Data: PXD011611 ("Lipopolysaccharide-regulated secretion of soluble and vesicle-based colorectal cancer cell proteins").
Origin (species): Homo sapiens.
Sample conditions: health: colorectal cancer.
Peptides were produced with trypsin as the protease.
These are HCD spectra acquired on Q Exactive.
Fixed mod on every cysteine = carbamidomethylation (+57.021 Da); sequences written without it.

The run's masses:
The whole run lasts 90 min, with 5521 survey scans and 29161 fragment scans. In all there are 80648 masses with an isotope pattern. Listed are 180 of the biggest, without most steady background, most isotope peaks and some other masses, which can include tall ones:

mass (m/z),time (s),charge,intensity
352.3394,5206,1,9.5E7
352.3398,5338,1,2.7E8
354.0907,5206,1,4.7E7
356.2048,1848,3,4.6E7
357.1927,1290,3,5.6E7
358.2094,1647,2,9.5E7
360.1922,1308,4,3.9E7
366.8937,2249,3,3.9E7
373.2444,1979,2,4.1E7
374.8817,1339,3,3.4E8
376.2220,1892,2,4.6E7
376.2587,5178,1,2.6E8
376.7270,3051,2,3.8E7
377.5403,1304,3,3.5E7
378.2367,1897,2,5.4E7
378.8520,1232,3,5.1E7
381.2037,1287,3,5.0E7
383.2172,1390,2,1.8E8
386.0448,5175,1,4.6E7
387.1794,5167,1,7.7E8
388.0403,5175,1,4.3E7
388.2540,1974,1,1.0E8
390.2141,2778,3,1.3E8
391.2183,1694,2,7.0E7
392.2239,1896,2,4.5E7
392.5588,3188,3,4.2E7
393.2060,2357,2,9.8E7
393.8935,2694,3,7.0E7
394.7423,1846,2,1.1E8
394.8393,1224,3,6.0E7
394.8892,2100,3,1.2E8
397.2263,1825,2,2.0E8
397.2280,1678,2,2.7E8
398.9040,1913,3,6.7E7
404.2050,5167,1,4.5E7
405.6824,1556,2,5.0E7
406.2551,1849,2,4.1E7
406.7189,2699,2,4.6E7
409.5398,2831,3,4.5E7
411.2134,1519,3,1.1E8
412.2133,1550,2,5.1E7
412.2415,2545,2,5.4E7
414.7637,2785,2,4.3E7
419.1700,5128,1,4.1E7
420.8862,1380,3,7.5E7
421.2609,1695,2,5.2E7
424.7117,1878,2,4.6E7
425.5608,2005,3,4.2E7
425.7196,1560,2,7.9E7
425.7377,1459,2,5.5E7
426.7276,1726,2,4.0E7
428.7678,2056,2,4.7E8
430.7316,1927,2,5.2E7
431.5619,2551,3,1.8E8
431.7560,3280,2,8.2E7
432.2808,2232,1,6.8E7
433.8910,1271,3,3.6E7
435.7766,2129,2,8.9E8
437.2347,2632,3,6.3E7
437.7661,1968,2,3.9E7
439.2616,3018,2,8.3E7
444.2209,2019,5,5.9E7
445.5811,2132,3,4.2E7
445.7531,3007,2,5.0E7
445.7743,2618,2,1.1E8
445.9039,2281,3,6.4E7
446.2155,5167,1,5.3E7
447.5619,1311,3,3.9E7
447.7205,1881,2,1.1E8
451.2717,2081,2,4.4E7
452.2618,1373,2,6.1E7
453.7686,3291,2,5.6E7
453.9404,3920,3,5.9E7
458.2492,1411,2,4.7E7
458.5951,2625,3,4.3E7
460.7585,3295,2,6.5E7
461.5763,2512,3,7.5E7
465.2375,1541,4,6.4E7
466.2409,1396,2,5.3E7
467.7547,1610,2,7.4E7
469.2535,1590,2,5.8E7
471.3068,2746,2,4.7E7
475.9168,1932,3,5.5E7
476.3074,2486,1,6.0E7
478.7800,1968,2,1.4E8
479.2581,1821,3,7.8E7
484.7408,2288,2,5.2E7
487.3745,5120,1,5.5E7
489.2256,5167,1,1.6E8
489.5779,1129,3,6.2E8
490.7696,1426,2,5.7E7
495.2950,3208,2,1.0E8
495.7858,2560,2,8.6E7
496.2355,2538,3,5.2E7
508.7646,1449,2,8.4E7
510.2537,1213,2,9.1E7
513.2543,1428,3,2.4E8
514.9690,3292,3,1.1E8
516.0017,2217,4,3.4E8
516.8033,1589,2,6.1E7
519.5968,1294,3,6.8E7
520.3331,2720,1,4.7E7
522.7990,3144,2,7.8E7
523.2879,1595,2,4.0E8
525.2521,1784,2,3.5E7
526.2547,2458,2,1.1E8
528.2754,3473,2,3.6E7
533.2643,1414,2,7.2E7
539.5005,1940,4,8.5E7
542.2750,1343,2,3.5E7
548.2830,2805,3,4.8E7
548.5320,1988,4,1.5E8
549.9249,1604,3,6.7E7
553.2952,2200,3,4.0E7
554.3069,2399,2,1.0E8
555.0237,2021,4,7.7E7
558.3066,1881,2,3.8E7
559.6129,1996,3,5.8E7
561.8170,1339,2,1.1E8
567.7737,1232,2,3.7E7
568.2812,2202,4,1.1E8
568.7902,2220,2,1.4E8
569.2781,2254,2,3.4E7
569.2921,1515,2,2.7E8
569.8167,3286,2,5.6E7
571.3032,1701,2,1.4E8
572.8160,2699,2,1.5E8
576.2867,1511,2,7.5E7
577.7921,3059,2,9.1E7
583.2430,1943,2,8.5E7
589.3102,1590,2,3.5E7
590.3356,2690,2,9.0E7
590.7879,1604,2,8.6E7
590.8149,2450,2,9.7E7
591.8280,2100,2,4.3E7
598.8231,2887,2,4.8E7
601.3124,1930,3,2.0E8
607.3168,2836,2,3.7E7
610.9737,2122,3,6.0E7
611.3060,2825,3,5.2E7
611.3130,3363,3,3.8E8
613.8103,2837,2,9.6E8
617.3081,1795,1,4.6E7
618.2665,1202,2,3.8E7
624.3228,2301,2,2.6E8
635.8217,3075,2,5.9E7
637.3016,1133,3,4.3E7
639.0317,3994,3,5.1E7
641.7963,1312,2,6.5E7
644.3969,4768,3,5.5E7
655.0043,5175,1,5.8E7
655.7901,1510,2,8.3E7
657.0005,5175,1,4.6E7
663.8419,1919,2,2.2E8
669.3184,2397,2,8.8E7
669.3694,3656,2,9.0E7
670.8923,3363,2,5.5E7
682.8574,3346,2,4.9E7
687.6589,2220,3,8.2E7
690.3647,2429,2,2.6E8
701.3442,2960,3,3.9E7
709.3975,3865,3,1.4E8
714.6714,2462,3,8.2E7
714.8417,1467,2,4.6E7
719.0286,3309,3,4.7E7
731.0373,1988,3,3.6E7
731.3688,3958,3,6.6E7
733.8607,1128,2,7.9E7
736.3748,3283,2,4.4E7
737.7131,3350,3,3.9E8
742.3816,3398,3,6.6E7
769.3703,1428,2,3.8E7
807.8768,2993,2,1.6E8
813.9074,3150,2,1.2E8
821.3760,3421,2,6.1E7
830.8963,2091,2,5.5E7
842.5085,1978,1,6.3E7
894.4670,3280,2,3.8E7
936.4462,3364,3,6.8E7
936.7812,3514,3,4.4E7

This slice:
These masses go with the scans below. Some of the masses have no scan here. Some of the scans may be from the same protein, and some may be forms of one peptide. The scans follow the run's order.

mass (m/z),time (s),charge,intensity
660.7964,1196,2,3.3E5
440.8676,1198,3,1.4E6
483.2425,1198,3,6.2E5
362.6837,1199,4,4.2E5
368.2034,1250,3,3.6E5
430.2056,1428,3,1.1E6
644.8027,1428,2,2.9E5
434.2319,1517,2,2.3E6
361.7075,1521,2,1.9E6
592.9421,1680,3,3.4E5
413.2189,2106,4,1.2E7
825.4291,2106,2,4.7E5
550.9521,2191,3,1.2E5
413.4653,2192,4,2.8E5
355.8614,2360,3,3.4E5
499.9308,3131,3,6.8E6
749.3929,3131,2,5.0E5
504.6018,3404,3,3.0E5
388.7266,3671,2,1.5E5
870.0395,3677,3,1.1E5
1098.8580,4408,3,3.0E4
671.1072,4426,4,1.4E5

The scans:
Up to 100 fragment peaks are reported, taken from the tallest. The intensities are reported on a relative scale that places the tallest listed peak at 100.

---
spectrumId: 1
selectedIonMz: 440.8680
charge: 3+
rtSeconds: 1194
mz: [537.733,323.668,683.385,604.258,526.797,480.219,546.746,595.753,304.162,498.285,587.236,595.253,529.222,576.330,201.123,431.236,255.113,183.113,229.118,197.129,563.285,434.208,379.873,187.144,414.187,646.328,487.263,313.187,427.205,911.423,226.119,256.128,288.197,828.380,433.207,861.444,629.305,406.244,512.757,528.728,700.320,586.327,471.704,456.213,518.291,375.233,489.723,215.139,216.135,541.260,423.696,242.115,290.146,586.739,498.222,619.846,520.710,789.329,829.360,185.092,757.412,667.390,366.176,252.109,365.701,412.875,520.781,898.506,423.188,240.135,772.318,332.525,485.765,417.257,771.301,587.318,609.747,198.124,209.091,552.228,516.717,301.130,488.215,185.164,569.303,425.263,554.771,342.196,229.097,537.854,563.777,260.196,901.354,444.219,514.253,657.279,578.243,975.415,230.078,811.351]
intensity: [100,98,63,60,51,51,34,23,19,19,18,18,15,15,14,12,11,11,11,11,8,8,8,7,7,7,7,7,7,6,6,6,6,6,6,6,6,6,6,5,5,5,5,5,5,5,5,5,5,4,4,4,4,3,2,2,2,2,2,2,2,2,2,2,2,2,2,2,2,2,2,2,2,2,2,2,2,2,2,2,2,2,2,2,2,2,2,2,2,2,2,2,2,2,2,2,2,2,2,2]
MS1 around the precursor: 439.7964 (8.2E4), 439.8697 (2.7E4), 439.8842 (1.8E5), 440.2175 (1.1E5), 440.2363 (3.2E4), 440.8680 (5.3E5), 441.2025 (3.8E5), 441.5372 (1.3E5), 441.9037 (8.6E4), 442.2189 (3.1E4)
Putative IDs: {"LDNNW(diox)GREER": "high, 90%"}
Peak annotations: 304.16 (y2) | 433.21 (y3) | 646.33 (y5) | 323.67 (y5²⁺) | 489.72 (y7²⁺) | 546.75 (y8²⁺) | 604.26 (y9²⁺) | 229.12 (b2) | 629.31 (y5-NH3) | 423.70 (y6-H2O²⁺) | 595.25 (y9-H2O²⁺) | 201.12 (a2) | 230.08 (int DN) | 595.75 (y9-H2O²⁺ 13C)

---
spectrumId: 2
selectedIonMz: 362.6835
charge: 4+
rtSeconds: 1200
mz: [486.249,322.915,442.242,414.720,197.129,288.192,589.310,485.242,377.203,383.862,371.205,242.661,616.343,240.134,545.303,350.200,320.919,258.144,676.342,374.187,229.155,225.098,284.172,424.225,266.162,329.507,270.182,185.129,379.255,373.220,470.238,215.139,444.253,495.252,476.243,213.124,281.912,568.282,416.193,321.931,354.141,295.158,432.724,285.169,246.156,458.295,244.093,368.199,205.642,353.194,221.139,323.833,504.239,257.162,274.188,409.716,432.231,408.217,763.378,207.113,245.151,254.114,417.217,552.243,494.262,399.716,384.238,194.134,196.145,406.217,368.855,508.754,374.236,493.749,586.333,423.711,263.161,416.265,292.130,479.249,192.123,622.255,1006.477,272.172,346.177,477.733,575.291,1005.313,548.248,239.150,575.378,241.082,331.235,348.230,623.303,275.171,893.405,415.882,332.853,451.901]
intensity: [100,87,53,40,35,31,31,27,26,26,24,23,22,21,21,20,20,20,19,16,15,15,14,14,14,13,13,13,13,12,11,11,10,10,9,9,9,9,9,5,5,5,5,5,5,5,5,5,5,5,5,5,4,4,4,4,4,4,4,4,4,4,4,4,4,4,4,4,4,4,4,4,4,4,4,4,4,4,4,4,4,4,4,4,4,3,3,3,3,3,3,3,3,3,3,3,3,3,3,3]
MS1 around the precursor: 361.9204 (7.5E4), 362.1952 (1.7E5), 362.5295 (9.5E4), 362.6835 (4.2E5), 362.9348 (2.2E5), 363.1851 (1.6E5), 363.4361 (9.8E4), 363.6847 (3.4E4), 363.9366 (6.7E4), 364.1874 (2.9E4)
Putative IDs: {"ALEKNESSFASHK": "very high, 99%"}
Peak annotations: 284.17 (y2) | 371.21 (y3) | 442.24 (y4) | 589.31 (y5) | 295.16 (y5²⁺) | 676.34 (y6) | 763.38 (y7) | 185.13 (b2) | 1006.48 (b9) | 266.16 (y2-H2O) | 353.19 (y3-H2O) | 623.30 (y11-H2O²⁺) | 213.12 (b4-NH3²⁺)
Likely co-fragmented peptide: LSEHATAPTR [z=3] - 373.22 (y3) | 444.25 (y4) | 545.30 (y5) | 616.34 (y6)

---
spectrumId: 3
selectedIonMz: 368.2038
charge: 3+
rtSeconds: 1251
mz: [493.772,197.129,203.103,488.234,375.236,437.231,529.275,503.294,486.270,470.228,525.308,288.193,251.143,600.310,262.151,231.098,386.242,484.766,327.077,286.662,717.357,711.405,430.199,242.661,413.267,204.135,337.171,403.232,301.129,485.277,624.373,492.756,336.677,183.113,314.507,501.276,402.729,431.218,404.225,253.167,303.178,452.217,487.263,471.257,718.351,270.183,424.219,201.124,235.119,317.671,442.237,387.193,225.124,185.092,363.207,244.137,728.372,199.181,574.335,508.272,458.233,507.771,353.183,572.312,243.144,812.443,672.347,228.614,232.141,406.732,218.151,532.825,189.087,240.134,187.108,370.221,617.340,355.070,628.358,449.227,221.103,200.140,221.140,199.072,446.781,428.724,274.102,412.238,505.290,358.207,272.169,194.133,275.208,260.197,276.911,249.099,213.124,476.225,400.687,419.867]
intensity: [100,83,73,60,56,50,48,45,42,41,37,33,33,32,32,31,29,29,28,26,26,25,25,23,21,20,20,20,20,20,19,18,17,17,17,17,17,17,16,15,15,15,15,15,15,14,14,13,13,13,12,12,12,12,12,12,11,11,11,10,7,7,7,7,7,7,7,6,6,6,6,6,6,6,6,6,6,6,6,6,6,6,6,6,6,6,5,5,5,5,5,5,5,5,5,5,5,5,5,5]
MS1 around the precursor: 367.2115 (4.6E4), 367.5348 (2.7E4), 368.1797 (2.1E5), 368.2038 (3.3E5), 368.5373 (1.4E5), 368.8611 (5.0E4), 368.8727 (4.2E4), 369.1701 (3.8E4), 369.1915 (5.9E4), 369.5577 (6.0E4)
Putative IDs: {"ASRDVAQLSR": "very high, 99%"}
Peak annotations: 262.15 (y2) | 375.24 (y3) | 503.29 (y4) | 574.34 (y5) | 430.20 (b4) | 529.28 (b5) | 600.31 (b6) | 728.37 (b7) | 244.14 (y2-H2O) | 358.21 (y3-NH3) | 485.28 (y4-H2O) | 486.27 (y4-NH3) | 243.14 (y4-H2O²⁺) | 507.77 (y9-NH3²⁺) | 501.28 (a5)

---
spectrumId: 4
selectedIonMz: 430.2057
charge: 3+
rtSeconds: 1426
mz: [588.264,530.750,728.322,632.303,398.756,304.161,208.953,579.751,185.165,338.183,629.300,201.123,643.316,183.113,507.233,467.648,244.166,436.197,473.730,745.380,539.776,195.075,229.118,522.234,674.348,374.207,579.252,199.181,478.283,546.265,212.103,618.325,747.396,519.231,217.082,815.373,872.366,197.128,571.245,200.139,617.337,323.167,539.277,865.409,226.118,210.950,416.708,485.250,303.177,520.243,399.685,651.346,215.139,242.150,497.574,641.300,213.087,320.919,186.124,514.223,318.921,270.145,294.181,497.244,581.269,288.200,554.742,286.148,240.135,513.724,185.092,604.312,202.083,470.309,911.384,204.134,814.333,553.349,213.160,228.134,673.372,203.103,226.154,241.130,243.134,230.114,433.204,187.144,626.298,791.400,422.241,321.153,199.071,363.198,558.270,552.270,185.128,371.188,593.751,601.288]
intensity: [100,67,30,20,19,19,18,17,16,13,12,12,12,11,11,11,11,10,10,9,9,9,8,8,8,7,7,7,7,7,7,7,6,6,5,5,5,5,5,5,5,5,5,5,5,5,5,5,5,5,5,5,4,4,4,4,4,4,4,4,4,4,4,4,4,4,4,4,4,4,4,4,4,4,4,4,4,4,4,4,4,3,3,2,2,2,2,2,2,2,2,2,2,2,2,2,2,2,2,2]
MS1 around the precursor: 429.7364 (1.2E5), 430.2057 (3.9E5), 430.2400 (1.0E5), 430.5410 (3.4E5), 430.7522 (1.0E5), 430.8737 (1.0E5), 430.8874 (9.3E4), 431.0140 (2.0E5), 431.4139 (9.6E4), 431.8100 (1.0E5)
Against scan 1, the neutral mass is about 31.99 Da lighter. The peaks in common include scan 1's b2, y2 and y3. Shifted by that mass, divided by the ion's charge: that scan's y7²⁺ to 473.73, y8²⁺ to 530.75, y9²⁺ to 588.26.
Putative IDs: {"LDNNWGREER": "very high, 99%"}
Peak annotations: 304.16 (y2) | 433.20 (y3) | 416.71 (y6²⁺) | 473.73 (y7²⁺) | 530.75 (y8²⁺) | 588.26 (y9²⁺) | 229.12 (b2) | 286.15 (y2-H2O) | 629.30 (y5-NH3) | 815.37 (y6-NH3) | 522.23 (y8-NH3²⁺) | 579.25 (y9-H2O²⁺) | 579.75 (y9-NH3²⁺) | 201.12 (a2)

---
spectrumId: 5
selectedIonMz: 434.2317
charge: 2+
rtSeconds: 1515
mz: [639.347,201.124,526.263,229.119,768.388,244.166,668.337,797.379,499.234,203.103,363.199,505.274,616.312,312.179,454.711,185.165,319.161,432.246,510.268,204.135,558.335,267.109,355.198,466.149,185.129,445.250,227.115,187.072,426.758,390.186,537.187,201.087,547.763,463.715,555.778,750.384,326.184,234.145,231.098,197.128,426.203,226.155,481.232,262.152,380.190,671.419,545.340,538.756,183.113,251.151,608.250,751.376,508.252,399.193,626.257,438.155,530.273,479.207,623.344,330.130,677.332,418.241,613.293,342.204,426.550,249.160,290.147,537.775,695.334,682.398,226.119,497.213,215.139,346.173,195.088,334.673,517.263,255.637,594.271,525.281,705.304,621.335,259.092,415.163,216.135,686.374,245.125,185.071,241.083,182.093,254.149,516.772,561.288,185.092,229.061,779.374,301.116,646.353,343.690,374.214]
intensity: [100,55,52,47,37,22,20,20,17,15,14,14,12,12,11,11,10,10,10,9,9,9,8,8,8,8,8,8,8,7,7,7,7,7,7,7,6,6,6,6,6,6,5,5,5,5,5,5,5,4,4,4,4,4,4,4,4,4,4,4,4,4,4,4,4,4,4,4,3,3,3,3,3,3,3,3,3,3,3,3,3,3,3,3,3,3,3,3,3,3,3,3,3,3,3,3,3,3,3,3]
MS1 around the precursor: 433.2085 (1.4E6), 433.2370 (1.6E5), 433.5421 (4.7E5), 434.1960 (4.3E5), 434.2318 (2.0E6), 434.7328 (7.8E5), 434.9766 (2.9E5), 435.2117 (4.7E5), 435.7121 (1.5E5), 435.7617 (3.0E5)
Putative IDs: {"VEIYTSR": "very high, 99%"}
Peak annotations: 262.15 (y2) | 363.20 (y3) | 526.26 (y4) | 639.35 (y5) | 768.39 (y6) | 229.12 (b2) | 342.20 (b3) | 245.13 (y2-NH3) | 346.17 (y3-NH3) | 508.25 (y4-H2O) | 621.34 (y5-H2O) | 750.38 (y6-H2O) | 201.12 (a2)

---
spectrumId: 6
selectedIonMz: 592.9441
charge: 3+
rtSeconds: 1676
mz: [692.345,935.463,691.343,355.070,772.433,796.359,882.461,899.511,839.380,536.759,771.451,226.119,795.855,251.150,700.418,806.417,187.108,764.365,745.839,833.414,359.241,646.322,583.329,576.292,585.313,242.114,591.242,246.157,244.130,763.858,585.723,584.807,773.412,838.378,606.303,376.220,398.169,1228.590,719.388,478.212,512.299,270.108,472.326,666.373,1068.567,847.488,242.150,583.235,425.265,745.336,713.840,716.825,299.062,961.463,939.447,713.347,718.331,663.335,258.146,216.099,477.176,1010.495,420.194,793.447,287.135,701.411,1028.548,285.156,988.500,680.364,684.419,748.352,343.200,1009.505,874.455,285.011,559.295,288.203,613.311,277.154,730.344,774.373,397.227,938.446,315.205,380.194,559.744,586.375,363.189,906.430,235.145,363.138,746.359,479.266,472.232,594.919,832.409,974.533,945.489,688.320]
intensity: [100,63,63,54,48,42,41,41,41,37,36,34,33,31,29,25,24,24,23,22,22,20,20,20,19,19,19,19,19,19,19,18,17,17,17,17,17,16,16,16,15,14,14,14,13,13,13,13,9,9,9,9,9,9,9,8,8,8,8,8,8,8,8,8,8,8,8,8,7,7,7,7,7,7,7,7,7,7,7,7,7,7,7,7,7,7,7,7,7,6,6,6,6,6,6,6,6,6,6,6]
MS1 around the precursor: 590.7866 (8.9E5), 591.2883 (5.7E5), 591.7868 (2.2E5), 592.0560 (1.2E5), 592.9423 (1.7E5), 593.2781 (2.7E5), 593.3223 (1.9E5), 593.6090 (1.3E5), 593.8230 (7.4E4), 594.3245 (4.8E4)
Putative IDs: {"SVTGGM(ox)CSVYLKDSEK": "high, 90%"}
Peak annotations: 363.19 (y3) | 478.21 (y4) | 606.30 (y5) | 719.39 (y6) | 882.46 (y7) | 1068.57 (y9) | 1228.59 (y10) | 688.32 (y11²⁺) | 716.83 (y12²⁺) | 745.34 (y13²⁺) | 795.86 (y14²⁺) | 187.11 (b2) | 258.15 (y2-H2O) | 763.86 (y14-CH4SO²⁺) | 764.37 (y14-CH4SO²⁺ 13C) | 796.36 (y14²⁺ 13C)

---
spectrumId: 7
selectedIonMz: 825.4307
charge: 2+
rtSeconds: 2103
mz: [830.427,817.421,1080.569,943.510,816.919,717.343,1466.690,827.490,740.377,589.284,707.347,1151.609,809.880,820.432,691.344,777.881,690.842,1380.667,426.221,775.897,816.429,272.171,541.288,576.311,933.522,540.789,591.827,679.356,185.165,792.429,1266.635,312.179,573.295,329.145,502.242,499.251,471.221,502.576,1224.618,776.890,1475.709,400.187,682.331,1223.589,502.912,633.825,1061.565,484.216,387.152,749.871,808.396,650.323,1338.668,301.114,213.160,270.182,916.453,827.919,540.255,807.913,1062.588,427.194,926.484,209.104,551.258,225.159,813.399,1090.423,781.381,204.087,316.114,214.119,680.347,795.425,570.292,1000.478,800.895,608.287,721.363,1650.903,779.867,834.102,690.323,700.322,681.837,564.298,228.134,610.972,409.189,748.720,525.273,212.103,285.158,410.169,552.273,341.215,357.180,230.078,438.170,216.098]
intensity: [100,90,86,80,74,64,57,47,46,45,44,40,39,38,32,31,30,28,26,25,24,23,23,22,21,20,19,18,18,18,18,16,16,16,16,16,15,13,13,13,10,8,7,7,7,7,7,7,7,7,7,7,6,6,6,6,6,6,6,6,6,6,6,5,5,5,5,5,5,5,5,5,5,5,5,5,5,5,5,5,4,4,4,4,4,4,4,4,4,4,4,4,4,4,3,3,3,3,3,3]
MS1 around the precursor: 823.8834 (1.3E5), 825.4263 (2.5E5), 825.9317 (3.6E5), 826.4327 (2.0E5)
Putative IDs: {"VAVNDAHLLQYNHR": "very high, 99%"}
Peak annotations: 312.18 (y2) | 426.22 (y3) | 589.28 (y4) | 717.34 (y5) | 830.43 (y6) | 943.51 (y7) | 1080.57 (y8) | 540.79 (y8²⁺) | 1151.61 (y9) | 576.31 (y9²⁺) | 1266.64 (y10) | 633.83 (y10²⁺) | 1380.67 (y11) | 690.84 (y11²⁺) | 740.38 (y12²⁺) | 775.90 (y13²⁺) | 270.18 (b3) | 499.25 (b5) | 570.29 (b6) | 707.35 (b7) | 820.43 (b8) | 933.52 (b9) | 1061.57 (b10) | 700.32 (y5-NH3) | 813.40 (y6-NH3) | 926.48 (y7-NH3) | 681.84 (y11-H2O²⁺) | 682.33 (y11-NH3²⁺) | 552.27 (b6-H2O) | 690.32 (b7-NH3) | 679.36 (a7) | 816.43 (precursor-H2O²⁺) | 816.92 (precursor-NH3²⁺) | 209.10 (int AH) | 214.12 (int VN) | 230.08 (int ND) | 285.16 (int AVN) | 301.11 (int NDA) | 329.15 (int VND) | 541.29 (y8²⁺ 13C) | 691.34 (y11²⁺ 13C) | 817.42 (precursor-NH3²⁺ 13C)

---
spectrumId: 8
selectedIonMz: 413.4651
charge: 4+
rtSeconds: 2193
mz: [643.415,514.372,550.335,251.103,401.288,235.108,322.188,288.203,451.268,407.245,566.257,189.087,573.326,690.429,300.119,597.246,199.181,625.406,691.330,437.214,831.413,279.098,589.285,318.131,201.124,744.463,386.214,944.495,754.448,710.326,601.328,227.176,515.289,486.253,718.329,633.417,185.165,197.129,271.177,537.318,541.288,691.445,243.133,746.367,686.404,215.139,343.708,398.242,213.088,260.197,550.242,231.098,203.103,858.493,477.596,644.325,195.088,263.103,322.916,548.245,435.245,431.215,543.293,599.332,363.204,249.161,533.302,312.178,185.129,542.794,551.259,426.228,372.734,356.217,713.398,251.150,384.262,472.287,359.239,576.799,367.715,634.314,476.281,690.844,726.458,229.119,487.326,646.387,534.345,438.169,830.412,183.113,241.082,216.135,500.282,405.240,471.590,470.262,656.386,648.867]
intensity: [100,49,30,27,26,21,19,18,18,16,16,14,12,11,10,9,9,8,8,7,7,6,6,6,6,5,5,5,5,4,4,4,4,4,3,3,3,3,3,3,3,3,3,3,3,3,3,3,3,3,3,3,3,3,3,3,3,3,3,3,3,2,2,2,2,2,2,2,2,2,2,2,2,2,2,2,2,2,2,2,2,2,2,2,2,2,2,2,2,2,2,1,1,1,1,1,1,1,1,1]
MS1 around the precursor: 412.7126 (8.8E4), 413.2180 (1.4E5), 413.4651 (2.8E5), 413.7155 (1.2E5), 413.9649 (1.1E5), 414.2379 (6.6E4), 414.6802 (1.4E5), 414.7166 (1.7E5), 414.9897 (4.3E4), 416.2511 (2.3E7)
Relative to scan 7, the neutral mass is about 0.98 Da heavier. Recurring here: that scan's y2 and y4. Shifted by that mass, divided by the ion's charge: scan 7's y5 to 718.33, y6 to 831.41, y7 to 944.50, y8²⁺ to 541.29, y9²⁺ to 576.80.
Putative IDs: {"VAVNDAHLLQ(deam)YNHR": "high, 90%"}
Peak annotations: 312.18 (y2) | 589.29 (y4) | 718.33 (y5) | 831.41 (y6) | 944.50 (y7) | 541.29 (y8²⁺) | 576.80 (y9²⁺) | 634.31 (y10²⁺) | 691.33 (y11²⁺)

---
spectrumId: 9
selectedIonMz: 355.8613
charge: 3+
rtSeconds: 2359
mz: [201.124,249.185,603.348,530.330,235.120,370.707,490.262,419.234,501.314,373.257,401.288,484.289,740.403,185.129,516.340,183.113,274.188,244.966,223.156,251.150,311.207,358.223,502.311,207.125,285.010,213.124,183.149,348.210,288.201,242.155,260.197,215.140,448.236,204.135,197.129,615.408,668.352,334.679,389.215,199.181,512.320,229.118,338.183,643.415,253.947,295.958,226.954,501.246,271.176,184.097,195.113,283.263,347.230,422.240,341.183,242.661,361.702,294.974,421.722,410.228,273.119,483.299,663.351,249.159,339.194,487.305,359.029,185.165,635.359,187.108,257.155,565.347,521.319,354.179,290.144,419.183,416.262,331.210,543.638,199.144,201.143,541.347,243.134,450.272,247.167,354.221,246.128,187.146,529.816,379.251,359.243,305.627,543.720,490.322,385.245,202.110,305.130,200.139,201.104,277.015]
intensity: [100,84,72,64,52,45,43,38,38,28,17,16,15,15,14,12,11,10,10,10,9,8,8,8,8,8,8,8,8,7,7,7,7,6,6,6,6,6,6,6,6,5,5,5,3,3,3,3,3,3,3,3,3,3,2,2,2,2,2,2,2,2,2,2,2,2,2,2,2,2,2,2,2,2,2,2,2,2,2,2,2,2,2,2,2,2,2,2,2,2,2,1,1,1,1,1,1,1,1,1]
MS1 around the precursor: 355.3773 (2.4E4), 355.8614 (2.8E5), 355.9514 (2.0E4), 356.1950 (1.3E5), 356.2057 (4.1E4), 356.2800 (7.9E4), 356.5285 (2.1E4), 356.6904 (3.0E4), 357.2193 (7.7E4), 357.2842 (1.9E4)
Putative IDs: {"DLPHITVDR": "very high, 99%"}
Peak annotations: 290.14 (y2) | 389.22 (y3) | 195.11 (y3²⁺) | 490.26 (y4) | 603.35 (y5) | 740.40 (y6) | 370.71 (y6²⁺) | 419.23 (y7²⁺) | 229.12 (b2) | 273.12 (y2-NH3) | 361.70 (y6-H2O²⁺) | 410.23 (y7-H2O²⁺) | 201.12 (a2) | 663.35 (int PHITVD)

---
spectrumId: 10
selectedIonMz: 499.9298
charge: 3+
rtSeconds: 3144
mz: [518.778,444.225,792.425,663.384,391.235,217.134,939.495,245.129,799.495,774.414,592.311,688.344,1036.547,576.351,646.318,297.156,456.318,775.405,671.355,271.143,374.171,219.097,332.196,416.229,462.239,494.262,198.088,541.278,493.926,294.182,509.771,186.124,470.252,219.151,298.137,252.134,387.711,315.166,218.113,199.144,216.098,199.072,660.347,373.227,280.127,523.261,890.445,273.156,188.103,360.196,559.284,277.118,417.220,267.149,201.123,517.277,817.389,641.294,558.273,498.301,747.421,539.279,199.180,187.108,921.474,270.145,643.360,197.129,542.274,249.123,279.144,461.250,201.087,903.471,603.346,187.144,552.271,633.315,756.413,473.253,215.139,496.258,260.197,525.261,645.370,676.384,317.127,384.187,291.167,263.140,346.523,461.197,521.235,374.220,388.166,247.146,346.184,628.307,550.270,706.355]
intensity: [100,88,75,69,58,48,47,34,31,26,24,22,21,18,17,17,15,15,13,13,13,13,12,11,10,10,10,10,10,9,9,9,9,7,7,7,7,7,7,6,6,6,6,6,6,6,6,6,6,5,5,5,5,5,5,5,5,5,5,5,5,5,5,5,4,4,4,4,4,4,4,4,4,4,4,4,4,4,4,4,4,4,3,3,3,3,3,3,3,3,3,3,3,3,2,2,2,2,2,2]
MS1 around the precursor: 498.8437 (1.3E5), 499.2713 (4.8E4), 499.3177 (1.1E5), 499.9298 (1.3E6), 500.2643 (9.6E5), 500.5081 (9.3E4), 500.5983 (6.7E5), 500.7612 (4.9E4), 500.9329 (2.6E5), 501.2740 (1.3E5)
Putative IDs: {"QSVFPFESGKPFK": "very high, 99%"}
Peak annotations: 294.18 (y2) | 391.24 (y3) | 576.35 (y5) | 663.38 (y6) | 332.20 (y6²⁺) | 792.43 (y7) | 939.50 (y8) | 470.25 (y8²⁺) | 1036.55 (y9) | 518.78 (y9²⁺) | 592.31 (y10²⁺) | 216.10 (b2) | 315.17 (b3) | 462.24 (b4) | 559.28 (b5) | 706.36 (b6) | 373.23 (y3-H2O) | 645.37 (y6-H2O) | 774.41 (y7-H2O) | 775.41 (y7-NH3) | 387.71 (y7-H2O²⁺) | 461.25 (y8-H2O²⁺) | 509.77 (y9-H2O²⁺) | 198.09 (b2-H2O) | 199.07 (b2-NH3) | 297.16 (b3-H2O) | 298.14 (b3-NH3) | 444.23 (b4-H2O) | 541.28 (b5-H2O) | 688.34 (b6-H2O) | 817.39 (b7-H2O) | 188.10 (a2) | 493.93 (precursor-H2O³⁺) | 186.12 (int GK) | 187.11 (int SV) | 217.13 (int FP-CO) | 219.15 (int VF-CO) | 245.13 (int FP) | 247.15 (int VF) | 249.12 (int FE-CO) | 273.16 (int SGK) | 277.12 (int FE) | 374.17 (int PFE) | 646.32 (int PFESGK) | 494.26 (precursor-H2O³⁺ 13C)

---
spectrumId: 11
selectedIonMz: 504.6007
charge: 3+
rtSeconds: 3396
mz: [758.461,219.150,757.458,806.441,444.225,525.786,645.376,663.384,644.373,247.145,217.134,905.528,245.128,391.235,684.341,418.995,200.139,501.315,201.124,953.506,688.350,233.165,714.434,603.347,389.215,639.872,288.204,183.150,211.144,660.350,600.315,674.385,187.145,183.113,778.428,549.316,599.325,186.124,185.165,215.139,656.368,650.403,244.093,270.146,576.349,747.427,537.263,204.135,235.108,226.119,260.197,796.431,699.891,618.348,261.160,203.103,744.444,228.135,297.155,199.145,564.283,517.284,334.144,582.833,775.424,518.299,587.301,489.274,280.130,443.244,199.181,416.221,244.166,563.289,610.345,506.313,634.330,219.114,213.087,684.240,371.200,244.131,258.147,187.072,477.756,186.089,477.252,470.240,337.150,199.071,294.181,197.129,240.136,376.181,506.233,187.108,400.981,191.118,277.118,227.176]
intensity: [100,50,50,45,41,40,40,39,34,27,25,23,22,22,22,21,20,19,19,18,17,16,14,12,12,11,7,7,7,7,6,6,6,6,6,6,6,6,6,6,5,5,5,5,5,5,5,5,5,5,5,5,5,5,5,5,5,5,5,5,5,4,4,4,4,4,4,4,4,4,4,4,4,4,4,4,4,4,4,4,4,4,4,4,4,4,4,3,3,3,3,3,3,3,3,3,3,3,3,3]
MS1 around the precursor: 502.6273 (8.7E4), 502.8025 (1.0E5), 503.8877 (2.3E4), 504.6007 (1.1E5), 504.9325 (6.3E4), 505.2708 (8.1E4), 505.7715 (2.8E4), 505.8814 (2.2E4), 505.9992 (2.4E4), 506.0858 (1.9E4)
Compared with scan 10, this peptide measures about 14.01 Da heavier. The peaks in common include scan 10's y2, y3, y5 and y6. Shifted by that mass, divided by the ion's charge: that scan's y7 to 806.44, y8 to 953.51, y9²⁺ to 525.79, y10²⁺ to 599.33.
Putative IDs: {"QSVFPFE(me)SGKPFK": "high, 90%"}
Peak annotations: 294.18 (y2) | 391.24 (y3) | 576.35 (y5) | 663.38 (y6) | 806.44 (y7) | 953.51 (y8) | 525.79 (y9²⁺) | 599.33 (y10²⁺) | 501.32 (y4-H2O) | 645.38 (y6-H2O) | 199.07 (b2-NH3) | 297.16 (b3-H2O) | 444.23 (b4-H2O) | 688.35 (b6-H2O)

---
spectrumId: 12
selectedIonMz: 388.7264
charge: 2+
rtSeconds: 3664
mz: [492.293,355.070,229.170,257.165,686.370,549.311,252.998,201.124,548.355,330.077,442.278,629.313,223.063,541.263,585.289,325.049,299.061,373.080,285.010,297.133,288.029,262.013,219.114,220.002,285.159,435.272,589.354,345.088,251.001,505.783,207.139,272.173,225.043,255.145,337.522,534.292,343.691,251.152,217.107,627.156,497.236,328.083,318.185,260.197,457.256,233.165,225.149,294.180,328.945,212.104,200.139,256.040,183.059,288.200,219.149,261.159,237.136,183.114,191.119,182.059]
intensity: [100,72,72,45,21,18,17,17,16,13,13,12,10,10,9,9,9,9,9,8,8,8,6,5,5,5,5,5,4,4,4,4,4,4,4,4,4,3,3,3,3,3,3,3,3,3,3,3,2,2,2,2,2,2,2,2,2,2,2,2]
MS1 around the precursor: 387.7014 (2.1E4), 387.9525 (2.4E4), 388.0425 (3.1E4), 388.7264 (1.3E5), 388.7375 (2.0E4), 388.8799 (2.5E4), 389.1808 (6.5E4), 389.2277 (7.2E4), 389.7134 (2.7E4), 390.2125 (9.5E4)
Putative IDs: {"GINGLFR": "low, 40%"}
Peak annotations: 435.27 (y3) | 492.29 (y4) | 285.16 (b3) | 257.17 (a3)

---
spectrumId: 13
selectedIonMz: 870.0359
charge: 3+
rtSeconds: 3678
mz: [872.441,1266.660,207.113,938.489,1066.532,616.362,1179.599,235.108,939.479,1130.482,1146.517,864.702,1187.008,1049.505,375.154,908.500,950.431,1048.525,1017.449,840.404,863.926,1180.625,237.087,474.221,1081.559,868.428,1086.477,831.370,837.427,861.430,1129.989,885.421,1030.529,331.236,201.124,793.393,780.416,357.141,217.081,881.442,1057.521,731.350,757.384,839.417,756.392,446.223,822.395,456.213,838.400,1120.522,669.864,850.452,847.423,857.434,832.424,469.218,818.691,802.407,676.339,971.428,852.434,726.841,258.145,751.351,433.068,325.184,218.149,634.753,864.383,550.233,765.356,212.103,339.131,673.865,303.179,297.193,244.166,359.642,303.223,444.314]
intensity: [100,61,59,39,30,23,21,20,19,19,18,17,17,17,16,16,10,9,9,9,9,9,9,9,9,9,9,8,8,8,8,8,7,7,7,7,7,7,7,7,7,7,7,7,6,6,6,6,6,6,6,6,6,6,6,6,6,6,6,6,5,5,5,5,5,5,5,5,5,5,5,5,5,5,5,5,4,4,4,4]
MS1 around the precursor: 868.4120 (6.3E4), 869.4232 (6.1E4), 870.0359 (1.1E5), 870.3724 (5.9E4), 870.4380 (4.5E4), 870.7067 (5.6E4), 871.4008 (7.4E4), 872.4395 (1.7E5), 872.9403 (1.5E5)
Putative IDs: {"SFNSDDFDYEELKNGDYVFM(ox)R as its M+1 isotope": "moderate, 80%"}
Peak annotations: 469.22 (y3) | 731.35 (y5) | 1017.45 (y8) | 840.40 (y13²⁺) | 971.43 (y15²⁺) | 1086.48 (y17²⁺) | 1129.99 (y18²⁺) | 1187.01 (y19²⁺) | 235.11 (b2) | 831.37 (y13-H2O²⁺) | 207.11 (a2) | 1130.48 (y18²⁺ 13C)

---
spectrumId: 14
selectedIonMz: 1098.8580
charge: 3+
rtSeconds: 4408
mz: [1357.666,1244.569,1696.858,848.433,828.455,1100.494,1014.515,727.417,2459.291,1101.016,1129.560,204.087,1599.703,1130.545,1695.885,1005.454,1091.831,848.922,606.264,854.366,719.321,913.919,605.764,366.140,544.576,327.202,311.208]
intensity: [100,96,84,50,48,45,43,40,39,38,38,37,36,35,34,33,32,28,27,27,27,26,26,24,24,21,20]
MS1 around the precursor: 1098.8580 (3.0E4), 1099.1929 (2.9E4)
Putative IDs: {"QFRPPM(ox)GGYCIEFPAGLIDDGETPEAAALR": "high, 90%"}
Peak annotations: 727.42 (y7) | 828.46 (y8) | 1014.52 (y10) | 1129.56 (y11) | 1244.57 (y12) | 1357.67 (y13) | 1695.89 (y17) | 848.43 (y17²⁺) | 605.76 (b10²⁺) | 1599.70 (b13) | 327.20 (int AAAL) | 606.26 (b10²⁺ 13C)

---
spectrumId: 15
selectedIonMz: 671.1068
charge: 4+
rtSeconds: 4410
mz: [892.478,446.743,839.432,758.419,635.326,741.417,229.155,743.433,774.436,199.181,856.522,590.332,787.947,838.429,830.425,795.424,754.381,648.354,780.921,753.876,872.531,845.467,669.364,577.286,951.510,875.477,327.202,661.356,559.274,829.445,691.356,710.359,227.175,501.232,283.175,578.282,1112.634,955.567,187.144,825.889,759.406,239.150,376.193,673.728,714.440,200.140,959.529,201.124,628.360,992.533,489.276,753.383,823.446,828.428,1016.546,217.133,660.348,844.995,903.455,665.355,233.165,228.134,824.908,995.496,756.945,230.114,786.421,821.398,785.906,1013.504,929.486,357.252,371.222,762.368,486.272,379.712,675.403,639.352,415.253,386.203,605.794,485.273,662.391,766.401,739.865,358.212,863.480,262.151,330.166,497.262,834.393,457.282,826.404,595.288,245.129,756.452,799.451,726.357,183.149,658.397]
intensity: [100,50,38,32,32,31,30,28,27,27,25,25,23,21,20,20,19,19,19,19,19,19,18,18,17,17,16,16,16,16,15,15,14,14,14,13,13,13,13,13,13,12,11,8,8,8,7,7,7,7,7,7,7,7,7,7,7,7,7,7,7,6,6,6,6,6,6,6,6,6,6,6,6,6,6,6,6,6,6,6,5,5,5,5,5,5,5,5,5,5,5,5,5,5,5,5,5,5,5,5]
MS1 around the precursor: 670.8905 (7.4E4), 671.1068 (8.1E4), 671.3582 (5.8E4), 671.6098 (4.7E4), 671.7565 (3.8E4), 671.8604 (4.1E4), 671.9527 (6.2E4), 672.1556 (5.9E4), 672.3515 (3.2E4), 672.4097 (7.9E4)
Putative IDs: {"KVVDNTTAKEFADSLGIPFLETSAK": "high, 90%"}
Peak annotations: 648.35 (y6) | 795.42 (y7) | 892.48 (y8) | 446.74 (y8²⁺) | 379.71 (b7²⁺) | 829.45 (b8) | 710.36 (b13²⁺) | 753.88 (b14²⁺) | 759.41 (b21³⁺) | 200.14 (y2-H2O) | 201.12 (y2-NH3) | 639.35 (b6-H2O) | 830.43 (b16-NH3²⁺) | 358.21 (int IPF) | 754.38 (b14²⁺ 13C)

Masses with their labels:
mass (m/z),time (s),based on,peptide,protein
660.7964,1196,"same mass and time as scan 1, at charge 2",LDNNW(diox)GREER,LGALS3
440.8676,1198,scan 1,LDNNW(diox)GREER,LGALS3
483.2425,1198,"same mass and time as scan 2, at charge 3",ALEKNESSFASHK,RMDN1
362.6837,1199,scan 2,ALEKNESSFASHK,RMDN1
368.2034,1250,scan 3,ASRDVAQLSR,RMDN1
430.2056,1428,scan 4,LDNNWGREER,LGALS3
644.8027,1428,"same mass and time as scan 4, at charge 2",LDNNWGREER,LGALS3
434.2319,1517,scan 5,VEIYTSR,MPZL2
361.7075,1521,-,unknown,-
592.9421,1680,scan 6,SVTGGM(ox)CSVYLKDSEK,SUPT5H
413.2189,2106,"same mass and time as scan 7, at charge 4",VAVNDAHLLQYNHR,LGALS3
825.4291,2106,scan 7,VAVNDAHLLQYNHR,LGALS3
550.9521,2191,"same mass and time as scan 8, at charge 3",VAVNDAHLLQ(deam)YNHR,LGALS3
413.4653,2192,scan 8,VAVNDAHLLQ(deam)YNHR,LGALS3
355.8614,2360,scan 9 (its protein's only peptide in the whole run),DLPHITVDR,MMP7 (rests on one peptide)
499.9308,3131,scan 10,QSVFPFESGKPFK,LGALS3
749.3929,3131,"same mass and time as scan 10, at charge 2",QSVFPFESGKPFK,LGALS3
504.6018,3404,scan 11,QSVFPFE(me)SGKPFK,LGALS3
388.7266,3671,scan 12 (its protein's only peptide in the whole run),GINGLFR (only a guess),"TRIM36, if the peptide is right (rests on one peptide)"
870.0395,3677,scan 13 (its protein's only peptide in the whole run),SFNSDDFDYEELKNGDYVFM(ox)R as its M+1 isotope (uncertain),"GID4, if the peptide is right (rests on one peptide)"
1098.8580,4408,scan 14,QFRPPM(ox)GGYCIEFPAGLIDDGETPEAAALR,NUDT5
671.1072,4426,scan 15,KVVDNTTAKEFADSLGIPFLETSAK,RAB1B (or a close relative)

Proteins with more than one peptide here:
- Scans 1, 4, 7, 8, 10 and 11: 3 peptides of Galectin-3 (LGALS3, P17931). These scans cover residues 177-199 and 211-224 of its 250 residues.
- Scans 2 and 3: 2 peptides of Regulator of microtubule dynamics protein 1 (RMDN1, Q96DB5). These scans cover residues 124-133 and 153-165 of its 314 residues.